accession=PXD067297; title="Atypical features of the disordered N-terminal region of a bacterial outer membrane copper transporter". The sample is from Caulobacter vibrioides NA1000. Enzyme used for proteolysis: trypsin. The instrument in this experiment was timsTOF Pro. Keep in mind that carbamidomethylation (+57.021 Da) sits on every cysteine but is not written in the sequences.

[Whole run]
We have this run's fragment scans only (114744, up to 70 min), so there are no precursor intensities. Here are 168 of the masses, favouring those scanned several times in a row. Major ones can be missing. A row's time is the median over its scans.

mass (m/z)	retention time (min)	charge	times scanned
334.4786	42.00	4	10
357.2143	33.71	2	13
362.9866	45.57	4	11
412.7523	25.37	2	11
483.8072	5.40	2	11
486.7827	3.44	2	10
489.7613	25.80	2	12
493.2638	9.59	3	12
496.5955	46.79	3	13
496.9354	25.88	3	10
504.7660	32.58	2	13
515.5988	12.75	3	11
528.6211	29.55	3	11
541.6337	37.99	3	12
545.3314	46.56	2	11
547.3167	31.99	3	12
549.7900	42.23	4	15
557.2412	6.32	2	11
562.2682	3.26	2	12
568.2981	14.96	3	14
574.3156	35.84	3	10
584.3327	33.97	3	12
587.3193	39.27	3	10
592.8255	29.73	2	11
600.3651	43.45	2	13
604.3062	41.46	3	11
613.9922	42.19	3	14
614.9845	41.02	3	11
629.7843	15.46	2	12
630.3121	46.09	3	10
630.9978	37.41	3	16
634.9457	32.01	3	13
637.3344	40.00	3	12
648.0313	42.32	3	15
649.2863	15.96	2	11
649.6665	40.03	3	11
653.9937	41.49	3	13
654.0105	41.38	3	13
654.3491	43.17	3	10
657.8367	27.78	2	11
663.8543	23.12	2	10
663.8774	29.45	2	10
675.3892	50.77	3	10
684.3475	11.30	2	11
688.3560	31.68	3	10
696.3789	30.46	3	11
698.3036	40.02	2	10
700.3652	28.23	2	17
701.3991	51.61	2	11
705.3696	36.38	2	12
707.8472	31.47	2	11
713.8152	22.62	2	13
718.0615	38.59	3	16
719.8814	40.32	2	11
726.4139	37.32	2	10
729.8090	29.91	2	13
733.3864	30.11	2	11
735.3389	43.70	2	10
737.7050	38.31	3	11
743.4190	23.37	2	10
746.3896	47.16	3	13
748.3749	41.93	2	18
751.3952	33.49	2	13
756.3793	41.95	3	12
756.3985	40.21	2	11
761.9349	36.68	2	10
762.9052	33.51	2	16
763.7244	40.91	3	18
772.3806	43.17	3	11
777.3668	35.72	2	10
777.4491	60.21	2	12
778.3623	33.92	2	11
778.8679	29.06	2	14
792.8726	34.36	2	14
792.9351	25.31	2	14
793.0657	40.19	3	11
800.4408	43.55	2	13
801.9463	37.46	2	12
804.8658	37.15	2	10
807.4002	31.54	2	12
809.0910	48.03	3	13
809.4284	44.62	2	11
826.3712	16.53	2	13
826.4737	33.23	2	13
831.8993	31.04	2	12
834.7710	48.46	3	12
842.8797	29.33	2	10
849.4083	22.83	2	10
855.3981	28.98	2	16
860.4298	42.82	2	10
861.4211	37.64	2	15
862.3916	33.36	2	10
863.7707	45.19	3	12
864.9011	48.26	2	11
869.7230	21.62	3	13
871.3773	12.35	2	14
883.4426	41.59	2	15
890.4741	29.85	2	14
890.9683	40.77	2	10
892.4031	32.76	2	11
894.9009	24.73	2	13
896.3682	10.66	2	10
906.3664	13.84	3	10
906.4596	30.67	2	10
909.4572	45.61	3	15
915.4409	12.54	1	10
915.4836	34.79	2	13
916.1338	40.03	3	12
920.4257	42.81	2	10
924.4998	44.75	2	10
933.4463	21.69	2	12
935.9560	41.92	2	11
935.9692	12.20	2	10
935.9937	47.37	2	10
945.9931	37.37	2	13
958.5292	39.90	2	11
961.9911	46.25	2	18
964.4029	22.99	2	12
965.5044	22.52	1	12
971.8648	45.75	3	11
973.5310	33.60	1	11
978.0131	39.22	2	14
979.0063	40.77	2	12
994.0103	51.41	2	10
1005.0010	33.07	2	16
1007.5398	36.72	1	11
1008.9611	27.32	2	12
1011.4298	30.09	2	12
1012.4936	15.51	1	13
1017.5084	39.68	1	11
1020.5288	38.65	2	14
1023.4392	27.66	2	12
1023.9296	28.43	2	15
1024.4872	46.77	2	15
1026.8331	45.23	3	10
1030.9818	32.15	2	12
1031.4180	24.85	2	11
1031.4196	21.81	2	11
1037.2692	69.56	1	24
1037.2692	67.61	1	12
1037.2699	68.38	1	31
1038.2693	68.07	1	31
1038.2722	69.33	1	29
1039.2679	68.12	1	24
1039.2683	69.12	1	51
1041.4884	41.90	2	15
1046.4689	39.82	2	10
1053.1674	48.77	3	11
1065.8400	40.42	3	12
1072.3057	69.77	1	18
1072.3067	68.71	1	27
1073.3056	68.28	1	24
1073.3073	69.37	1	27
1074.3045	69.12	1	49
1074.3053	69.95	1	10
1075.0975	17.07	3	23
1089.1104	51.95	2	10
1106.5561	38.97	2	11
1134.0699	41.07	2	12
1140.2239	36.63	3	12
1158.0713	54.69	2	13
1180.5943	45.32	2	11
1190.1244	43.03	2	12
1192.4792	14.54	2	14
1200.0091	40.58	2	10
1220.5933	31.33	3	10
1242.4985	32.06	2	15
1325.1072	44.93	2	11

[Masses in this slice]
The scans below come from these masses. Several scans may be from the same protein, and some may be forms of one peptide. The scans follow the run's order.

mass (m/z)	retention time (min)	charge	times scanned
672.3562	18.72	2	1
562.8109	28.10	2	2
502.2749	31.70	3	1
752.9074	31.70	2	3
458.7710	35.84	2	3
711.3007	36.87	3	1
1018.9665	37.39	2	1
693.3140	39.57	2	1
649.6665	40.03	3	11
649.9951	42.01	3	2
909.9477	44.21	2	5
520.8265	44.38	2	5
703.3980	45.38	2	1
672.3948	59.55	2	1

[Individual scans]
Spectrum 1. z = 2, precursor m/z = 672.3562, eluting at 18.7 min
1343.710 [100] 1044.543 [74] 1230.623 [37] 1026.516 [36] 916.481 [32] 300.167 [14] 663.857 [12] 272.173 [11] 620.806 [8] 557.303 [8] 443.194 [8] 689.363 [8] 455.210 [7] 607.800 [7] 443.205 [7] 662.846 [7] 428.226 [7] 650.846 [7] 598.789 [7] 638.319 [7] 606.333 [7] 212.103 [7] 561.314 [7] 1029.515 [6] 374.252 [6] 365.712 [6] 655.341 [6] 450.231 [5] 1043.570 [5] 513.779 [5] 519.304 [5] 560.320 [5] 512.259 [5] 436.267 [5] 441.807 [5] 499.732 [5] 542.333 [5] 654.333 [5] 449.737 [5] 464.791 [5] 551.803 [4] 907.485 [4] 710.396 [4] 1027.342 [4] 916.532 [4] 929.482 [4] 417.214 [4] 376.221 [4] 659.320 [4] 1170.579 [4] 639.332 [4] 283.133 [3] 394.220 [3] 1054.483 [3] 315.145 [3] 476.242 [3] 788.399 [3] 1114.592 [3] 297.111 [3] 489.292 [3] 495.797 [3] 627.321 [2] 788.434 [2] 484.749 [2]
Labelled peaks: 374.252: y_3 +KAR, 560.320: y_5 +AD, 689.363: y_6 +E, 788.434: y_7 +V, 916.481: y_8 +Q, 1044.543: y_9 +Q, 1230.623: y_10 +W, 300.167: b_2 +IW, 428.226: b_3 +Q, 449.737: y_8-H2O²⁺, 450.231: y_8-NH3²⁺, 1026.516: y_9-H2O, 513.779: y_9-H2O²⁺, 638.319: b_5-NH3, 272.173: a_2, 1343.710: parent, 315.145: WQ internal, 443.205: WQQ internal
Shortlist:
1. IWQQVEADKAR, 99%

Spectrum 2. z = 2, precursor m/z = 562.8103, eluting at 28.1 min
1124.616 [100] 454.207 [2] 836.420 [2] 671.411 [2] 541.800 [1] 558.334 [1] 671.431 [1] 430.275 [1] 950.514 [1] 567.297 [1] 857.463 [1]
Labelled peaks: 430.275: y_4, 558.334: y_5 +Q, 671.411: y_6 +L, 454.207: b_4, 567.297: b_5 +L, 950.514: b_9, 1124.616: parent
Shortlist:
1. [-17.0265]-QRADLQAALR, 90%

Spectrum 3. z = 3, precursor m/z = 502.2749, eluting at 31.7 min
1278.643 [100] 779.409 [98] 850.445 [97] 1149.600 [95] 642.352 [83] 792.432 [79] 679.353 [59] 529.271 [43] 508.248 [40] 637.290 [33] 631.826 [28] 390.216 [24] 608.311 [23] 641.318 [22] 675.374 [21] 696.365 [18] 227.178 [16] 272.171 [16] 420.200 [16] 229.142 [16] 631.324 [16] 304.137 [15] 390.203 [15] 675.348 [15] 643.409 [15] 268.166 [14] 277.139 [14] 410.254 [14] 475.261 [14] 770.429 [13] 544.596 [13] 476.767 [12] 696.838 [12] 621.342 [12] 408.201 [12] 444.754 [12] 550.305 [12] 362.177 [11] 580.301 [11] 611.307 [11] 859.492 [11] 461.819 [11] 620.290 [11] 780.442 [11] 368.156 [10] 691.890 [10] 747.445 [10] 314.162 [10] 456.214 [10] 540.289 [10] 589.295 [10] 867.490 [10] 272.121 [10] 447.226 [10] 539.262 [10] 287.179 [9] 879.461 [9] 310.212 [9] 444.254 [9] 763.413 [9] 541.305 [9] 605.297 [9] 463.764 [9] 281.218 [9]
Labelled peaks: 272.171: y_2 +PR, 529.271: y_4 +EQ, 642.352: y_5 +L, 779.409: y_6 +H, 390.216: y_6²⁺, 850.445: y_7 +A, 475.261: y_8²⁺ +V, 1149.600: y_10 +AE, 1278.643: y_11 +E, 696.365: y_12²⁺ +L, 227.178: b_2 +LL, 631.324: y_11-NH3²⁺, 608.311: b_11-H2O²⁺, 508.248: HLEQ internal
Shortlist:
1. LLEAEVAHLEQPR, 99%

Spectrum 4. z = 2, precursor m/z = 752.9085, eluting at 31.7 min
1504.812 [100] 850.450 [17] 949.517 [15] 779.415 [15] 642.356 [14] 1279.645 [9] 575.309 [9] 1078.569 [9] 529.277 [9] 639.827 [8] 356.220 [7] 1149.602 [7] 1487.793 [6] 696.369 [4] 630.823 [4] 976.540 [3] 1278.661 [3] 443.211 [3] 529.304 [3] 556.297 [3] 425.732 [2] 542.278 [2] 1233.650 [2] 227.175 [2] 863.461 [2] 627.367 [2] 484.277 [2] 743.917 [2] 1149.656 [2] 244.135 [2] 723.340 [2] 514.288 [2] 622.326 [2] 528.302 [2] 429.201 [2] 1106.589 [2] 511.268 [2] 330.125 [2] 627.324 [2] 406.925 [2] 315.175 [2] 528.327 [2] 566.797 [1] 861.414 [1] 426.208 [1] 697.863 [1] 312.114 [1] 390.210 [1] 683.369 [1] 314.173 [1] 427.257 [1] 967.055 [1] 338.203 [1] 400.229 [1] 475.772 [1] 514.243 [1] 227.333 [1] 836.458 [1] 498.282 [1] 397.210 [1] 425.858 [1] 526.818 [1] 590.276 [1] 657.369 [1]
The same neutral mass as scan 3, in a different charge state and at about the same time. Shared peaks include scan 3's y_4, y_5, y_6, y_6²⁺, y_7, y_10, y_11 and y_12²⁺.
Labelled peaks: 400.229: y_3 +QPR, 529.277: y_4 +E, 642.356: y_5 +L, 779.415: y_6 +H, 390.210: y_6²⁺, 850.450: y_7 +A, 425.732: y_7²⁺, 949.517: y_8 +V, 1078.569: y_9 +E, 1149.602: y_10 +A, 575.309: y_10²⁺, 1278.661: y_11 +E, 639.827: y_11²⁺, 696.369: y_12²⁺ +L, 227.175: b_2 +LL, 356.220: b_3 +E, 427.257: b_4 +A, 556.297: b_5 +E, 863.461: b_8 +VAH, 976.540: b_9 +L, 1233.650: b_11 +EQ, 511.268: y_4-H2O, 566.797: y_10-NH3²⁺, 630.823: y_11-H2O²⁺, 338.203: b_3-H2O, 528.302: a_5, 743.917: parent-H2O²⁺, 1504.812: parent, 314.173: LEA internal, 429.201: EAEV internal, 443.211: LEAE internal
Shortlist:
1. LLEAEVAHLEQPR, 99%

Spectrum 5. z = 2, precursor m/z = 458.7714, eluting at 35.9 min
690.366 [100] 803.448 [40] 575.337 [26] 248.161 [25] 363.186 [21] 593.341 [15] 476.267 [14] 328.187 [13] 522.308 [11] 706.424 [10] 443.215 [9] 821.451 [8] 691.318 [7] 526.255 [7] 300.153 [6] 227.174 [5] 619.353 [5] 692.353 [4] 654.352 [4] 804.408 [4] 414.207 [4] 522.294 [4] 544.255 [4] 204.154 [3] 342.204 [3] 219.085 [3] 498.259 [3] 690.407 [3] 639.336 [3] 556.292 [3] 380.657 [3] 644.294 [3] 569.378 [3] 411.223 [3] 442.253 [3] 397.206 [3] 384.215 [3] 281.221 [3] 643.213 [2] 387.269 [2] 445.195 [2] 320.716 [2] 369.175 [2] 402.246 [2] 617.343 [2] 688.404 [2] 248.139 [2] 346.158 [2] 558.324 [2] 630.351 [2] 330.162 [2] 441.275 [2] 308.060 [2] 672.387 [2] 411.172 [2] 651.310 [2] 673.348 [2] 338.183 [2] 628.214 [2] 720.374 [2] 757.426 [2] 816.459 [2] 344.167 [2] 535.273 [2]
Labelled peaks: 248.161: y_2 +TK, 363.186: y_3 +D, 476.267: y_4 +L, 575.337: y_5 +V, 690.366: y_6 +D, 803.448: y_7 +L, 227.174: b_2 +LL, 342.204: b_3 +D, 441.275: b_4 +V, 346.158: y_3-NH3, 673.348: y_6-NH3, 328.187: LDV internal, 330.162: LDT internal, 443.215: DVLD internal
Shortlist:
1. LLDVLDTK, 99%

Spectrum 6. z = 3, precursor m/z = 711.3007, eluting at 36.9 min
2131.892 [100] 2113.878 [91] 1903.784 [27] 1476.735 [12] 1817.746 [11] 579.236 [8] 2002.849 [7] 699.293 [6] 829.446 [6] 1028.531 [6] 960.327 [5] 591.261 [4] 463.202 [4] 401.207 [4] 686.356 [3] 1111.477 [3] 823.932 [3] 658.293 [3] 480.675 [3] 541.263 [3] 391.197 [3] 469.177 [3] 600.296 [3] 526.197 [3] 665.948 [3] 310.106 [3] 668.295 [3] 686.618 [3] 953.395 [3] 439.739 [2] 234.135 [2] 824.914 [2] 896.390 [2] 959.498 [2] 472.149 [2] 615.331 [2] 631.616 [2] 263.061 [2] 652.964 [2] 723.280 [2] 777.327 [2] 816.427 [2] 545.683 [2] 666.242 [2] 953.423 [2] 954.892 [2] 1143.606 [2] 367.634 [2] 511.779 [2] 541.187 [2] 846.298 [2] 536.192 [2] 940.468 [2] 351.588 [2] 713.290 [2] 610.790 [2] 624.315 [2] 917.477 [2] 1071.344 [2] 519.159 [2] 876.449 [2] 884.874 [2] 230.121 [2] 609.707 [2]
Labelled peaks: 579.236: y_6, 960.327: y_9 +D[+37.9469]DL, 1903.784: y_17, 2002.849: y_18 +V, 401.207: b_7²⁺, 777.327: b_13²⁺, 1071.344: y_10-H2O, 541.263: b_5-H2O, 2131.892: parent
Shortlist:
1. EVSKDELLEEDDLPEGYGG + a calcium ion in place of two protons (+37.947 Da) (site open), 40%

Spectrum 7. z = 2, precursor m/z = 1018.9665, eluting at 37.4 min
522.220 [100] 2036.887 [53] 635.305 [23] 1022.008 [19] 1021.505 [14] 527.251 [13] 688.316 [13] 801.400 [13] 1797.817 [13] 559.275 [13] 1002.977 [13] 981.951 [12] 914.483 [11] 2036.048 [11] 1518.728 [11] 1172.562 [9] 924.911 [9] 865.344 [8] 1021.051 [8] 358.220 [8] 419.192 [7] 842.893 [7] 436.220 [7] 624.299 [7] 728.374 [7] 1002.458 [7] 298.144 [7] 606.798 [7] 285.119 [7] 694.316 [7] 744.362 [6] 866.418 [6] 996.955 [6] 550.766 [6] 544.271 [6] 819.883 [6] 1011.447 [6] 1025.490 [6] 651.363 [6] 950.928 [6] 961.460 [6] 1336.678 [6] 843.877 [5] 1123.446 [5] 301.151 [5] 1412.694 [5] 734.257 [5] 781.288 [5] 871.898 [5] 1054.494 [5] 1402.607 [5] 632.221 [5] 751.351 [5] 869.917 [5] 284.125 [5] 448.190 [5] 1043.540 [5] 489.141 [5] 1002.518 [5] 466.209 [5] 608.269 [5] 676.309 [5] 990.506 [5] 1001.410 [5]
Labelled peaks: 522.220: y_5, 635.305: y_6 +L, 1123.446: y_10, 559.275: b_5, 688.316: b_6 +E, 801.400: b_7 +L, 914.483: b_8 +L, 1172.562: b_10 +EE, 298.144: b_3-H2O, 284.125: PEG internal
Shortlist:
1. EVSKDELLEEDDLPEGYG, 90%

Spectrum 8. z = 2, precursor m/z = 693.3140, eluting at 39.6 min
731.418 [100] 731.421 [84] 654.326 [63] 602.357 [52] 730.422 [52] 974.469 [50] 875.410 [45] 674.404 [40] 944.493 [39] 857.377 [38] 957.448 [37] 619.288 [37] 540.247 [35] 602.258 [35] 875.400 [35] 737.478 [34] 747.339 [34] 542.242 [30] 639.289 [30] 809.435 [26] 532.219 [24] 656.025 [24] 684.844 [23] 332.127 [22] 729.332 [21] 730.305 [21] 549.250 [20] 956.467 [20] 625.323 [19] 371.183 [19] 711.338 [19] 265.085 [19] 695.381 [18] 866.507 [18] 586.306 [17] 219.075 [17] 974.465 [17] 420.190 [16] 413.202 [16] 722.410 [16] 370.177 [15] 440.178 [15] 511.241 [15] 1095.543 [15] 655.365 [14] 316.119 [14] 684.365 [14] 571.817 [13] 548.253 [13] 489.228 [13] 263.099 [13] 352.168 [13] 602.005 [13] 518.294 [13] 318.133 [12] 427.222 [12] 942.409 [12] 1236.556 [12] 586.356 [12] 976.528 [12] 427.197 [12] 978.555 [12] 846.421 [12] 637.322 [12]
Labelled peaks: 265.085: y_2 +DM, 639.289: y_5 +QVF, 420.190: b_4, 548.253: b_5 +Q, 619.288: b_6 +A, 747.339: b_7 +Q, 875.400: b_8 +Q, 974.469: b_9 +V, 1236.556: b_11 +FD, 332.127: b_3-NH3, 602.258: b_6-NH3, 729.332: b_7-H2O, 730.305: b_7-NH3, 857.377: b_8-H2O, 956.467: b_9-H2O, 957.448: b_9-NH3
Shortlist:
1. QYGAQAQQVFDM, 99%

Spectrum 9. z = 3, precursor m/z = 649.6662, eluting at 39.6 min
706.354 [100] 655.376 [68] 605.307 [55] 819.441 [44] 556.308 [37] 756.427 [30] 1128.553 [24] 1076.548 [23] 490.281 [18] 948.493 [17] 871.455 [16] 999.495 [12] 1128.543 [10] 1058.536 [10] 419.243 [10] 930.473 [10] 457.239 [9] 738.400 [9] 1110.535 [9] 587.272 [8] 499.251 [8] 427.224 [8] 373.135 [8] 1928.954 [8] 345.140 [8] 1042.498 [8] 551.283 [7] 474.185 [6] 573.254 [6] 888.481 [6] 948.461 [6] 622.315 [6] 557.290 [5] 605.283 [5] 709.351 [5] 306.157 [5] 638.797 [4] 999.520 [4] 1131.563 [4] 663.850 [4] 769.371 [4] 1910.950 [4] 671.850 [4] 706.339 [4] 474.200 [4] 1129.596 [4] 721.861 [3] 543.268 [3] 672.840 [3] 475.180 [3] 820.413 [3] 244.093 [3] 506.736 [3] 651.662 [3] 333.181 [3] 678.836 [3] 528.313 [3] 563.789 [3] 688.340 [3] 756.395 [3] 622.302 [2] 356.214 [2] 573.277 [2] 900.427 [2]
Labelled peaks: 306.157: y_2 +MR, 419.243: y_3 +I, 490.281: y_4 +A, 605.307: y_5 +D, 706.354: y_6 +T, 819.441: y_7 +L, 948.493: y_8 +E, 1076.548: y_9 +Q, 457.239: b_4, 556.308: b_5 +V, 655.376: b_6 +V, 756.427: b_7 +T, 871.455: b_8 +D, 999.520: b_9 +Q, 1128.553: b_10 +E, 671.850: b_12²⁺ +LT, 688.340: y_6-H2O, 930.473: y_8-H2O, 1058.536: y_9-H2O, 427.224: b_8-H2O²⁺, 1110.535: b_10-H2O, 528.313: a_5, 244.093: DQ internal, 345.140: TDQ internal, 373.135: DQE internal, 474.185: TDQE internal
Shortlist:
1. KNDVVVTDQELTDAIMR, 99%

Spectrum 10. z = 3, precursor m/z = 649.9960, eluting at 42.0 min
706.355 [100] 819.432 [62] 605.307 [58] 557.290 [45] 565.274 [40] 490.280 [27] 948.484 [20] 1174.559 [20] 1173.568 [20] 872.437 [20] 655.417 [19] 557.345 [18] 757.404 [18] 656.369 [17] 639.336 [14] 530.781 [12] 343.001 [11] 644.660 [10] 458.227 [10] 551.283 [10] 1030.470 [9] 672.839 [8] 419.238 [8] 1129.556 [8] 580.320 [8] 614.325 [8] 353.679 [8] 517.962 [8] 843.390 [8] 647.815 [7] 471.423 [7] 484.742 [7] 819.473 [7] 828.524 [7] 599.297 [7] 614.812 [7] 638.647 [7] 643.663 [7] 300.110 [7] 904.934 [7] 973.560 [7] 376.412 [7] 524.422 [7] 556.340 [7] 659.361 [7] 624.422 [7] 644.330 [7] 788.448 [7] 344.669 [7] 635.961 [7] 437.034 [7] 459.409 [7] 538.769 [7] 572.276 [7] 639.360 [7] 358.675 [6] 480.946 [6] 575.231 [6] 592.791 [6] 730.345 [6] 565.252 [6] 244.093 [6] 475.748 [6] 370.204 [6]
Against scan 9, the neutral mass is about 0.99 Da heavier. Recurring here: scan 9's y_3, y_4, y_5, y_6, y_7 and y_8. Moved by the same mass: scan 9's b_4 to 458.227, b_5 to 557.290, b_6 to 656.369, b_7 to 757.404, b_8 to 872.437.
Labelled peaks: 419.238: y_3 +IMR, 490.280: y_4 +A, 605.307: y_5 +D, 706.355: y_6 +T, 353.679: y_6²⁺, 819.432: y_7 +L, 948.484: y_8 +E, 538.769: y_9²⁺ +Q, 458.227: b_4, 557.290: b_5 +V, 656.369: b_6 +V, 757.404: b_7 +T, 872.437: b_8 +D, 1129.556: b_10 +QE, 565.274: b_10²⁺, 344.669: y_6-H2O²⁺, 1173.568: y_10-H2O, 1174.559: y_10-NH3, 639.336: b_6-NH3, 370.204: b_7-H2O²⁺, 644.330: parent-NH3³⁺, 244.093: DQ internal, 644.660: parent-NH3³⁺ M+1
Shortlist:
1. KN[+0.9840]DVVVTDQELTDAIMR, 95%

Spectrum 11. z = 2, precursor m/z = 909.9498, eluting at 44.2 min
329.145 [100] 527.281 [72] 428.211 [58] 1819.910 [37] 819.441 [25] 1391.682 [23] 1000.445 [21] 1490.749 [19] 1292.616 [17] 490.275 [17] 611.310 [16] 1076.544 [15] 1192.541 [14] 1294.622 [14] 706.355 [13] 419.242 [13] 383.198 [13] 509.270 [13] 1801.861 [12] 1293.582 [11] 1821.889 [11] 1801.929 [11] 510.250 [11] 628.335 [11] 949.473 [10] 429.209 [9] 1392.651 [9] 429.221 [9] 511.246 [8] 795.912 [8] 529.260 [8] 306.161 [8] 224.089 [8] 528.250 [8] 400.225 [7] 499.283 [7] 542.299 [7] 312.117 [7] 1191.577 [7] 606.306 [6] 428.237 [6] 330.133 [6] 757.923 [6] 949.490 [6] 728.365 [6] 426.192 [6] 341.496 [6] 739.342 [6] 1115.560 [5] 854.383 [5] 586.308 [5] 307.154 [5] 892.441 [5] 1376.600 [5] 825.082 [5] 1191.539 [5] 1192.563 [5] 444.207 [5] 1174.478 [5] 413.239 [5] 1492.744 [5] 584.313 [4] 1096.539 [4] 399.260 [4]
Compared with scan 9, this peptide measures about 128.09 Da lighter. Shared peaks include scan 9's y_2, y_3, y_4, y_6, y_7 and y_9. Shifted by that mass: scan 9's b_4 to 329.145 (b_3 here), b_5 to 428.211 (b_4 here), b_6 to 527.281 (b_5 here), b_7 to 628.335 (b_6 here), b_10 to 1000.445 (b_9 here).
Labelled peaks: 306.161: y_2 +MR, 419.242: y_3 +I, 490.275: y_4 +A, 706.355: y_6 +TD, 819.441: y_7 +L, 1076.544: y_9 +QE, 1191.577: y_10 +D, 1292.616: y_11 +T, 1391.682: y_12 +V, 1490.749: y_13 +V, 329.145: b_3 +NDV, 428.211: b_4 +V, 527.281: b_5 +V, 628.335: b_6 +T, 1000.445: b_9 +DQE, 312.117: b_3-NH3, 509.270: b_5-H2O, 510.250: b_5-NH3, 611.310: b_6-NH3, 854.383: b_8-NH3, 499.283: a_5, 399.260: VVVT internal, 413.239: DVVV internal, 444.207: VTDQ internal
Shortlist:
1. NDVVVTDQELTDAIMR, 99%

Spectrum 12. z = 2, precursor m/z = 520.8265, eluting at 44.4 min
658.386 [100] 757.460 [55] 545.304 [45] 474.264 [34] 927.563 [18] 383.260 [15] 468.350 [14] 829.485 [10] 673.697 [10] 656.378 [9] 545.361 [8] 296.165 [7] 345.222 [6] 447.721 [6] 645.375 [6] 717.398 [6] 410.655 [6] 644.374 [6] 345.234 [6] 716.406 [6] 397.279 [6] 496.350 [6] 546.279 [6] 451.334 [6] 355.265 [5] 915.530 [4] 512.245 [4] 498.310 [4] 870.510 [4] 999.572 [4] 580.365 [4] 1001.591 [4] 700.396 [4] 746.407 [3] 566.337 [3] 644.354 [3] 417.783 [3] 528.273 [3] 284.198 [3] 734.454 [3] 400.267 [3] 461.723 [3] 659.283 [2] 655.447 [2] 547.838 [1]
Labelled peaks: 345.222: y_3 +IGR, 474.264: y_4 +E, 545.304: y_5 +A, 658.386: y_6 +L, 757.460: y_7 +V, 927.563: y_9 +GL, 284.198: b_3 +LGL, 383.260: b_4 +V, 496.350: b_5 +L, 528.273: y_5-NH3, 397.279: LVLA internal
Shortlist:
1. LGLVLAEIGR, 99%

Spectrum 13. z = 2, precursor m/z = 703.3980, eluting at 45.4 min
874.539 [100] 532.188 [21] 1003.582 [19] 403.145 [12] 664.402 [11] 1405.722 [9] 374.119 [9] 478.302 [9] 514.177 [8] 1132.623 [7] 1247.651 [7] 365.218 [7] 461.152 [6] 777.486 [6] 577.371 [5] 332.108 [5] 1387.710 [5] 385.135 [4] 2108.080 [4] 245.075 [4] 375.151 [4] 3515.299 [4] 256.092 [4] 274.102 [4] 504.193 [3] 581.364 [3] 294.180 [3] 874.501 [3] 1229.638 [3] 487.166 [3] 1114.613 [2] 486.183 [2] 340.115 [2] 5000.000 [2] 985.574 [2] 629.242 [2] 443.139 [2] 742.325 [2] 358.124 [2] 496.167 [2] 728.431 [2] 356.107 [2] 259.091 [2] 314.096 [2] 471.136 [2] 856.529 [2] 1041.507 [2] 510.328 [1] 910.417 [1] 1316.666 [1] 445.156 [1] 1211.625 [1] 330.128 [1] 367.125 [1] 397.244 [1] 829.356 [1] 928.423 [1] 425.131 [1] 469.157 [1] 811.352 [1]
Labelled peaks: 1003.582: y_8, 1132.623: b_10, 1114.613: b_10-H2O
Shortlist:
1. MTAVGVFNRRVR, 45%
2. FNDKASSIRIVR, 5%
The fragments do not clearly separate these candidates.
Probably mixed in: ASDEEPLSVLAFK/2 at m/z 703.36, with 274.102: b_3, 294.180: y_2, 365.218: y_3, 403.145: b_4, 478.302: y_4, 532.188: b_5, 577.371: y_5, 629.242: b_6, 664.402: y_6, 742.325: b_7, 777.486: y_7, 829.356: b_8, 874.539: y_8, 928.423: b_9, 1041.507: b_10, 1247.651: y_11

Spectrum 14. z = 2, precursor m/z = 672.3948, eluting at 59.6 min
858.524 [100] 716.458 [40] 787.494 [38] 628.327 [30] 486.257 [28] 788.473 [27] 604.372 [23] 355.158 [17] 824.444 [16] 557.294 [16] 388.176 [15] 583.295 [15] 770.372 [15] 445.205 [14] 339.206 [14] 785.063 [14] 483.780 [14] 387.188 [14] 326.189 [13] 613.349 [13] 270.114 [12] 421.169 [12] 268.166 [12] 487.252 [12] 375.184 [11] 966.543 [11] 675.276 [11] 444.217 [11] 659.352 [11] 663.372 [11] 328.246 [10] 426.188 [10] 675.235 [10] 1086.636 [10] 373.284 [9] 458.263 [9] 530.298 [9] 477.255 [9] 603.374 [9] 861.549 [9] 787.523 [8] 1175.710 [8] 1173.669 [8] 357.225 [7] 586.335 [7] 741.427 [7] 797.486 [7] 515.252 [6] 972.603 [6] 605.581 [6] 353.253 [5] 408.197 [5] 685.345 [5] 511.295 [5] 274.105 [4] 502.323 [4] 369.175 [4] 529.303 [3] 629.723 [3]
Labelled peaks: 373.284: y_3 +LLK, 502.323: y_4 +E, 603.374: y_5 +T, 716.458: y_6 +L, 787.494: y_7 +A, 858.524: y_8 +A, 1086.636: y_10 +DL, 1173.669: y_11 +S, 486.257: b_5, 557.294: b_6 +A, 628.327: b_7 +A, 741.427: b_8 +L, 586.335: y_5-NH3, 355.158: b_4-H2O, 824.444: b_9-H2O, 458.263: a_5, 529.303: a_6, 387.188: SDLA internal
Shortlist:
1. GLSDLAALTELLK, 99%

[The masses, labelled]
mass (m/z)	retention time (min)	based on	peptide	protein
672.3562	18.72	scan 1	IWQQVEADKAR	tig
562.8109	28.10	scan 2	[-17.0265]-QRADLQAALR	tig
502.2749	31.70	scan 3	LLEAEVAHLEQPR	ftsL
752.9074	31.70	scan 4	LLEAEVAHLEQPR	ftsL
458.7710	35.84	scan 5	LLDVLDTK	tig
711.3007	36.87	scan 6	EVSKDELLEEDDLPEGYGG plus a calcium ion in place of two protons (+37.947 Da), site not determined (only a guess)	tig, if the peptide is right
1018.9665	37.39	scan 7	EVSKDELLEEDDLPEGYG	tig
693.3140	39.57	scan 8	QYGAQAQQVFDM	tig
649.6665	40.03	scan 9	KNDVVVTDQELTDAIMR	tig
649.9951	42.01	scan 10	KN[+0.9840]DVVVTDQELTDAIMR	tig
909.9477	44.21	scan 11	NDVVVTDQELTDAIMR	tig
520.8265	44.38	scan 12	LGLVLAEIGR	tig
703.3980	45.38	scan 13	MTAVGVFNRRVR (only a guess)	a variant or close relative of ftsL, if the peptide is right
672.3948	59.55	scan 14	GLSDLAALTELLK	tig

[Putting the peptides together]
- Scans 1, 2, 5, 7, 8, 9, 10, 11, 12 and 14: 9 peptides of Trigger factor (tig, B8GX17). These scans cover residues 265-277, 296-303, 320-330, 359-385, 389-400, 403-412 and 434-451 of its 452 residues. Scan 6 may belong here too.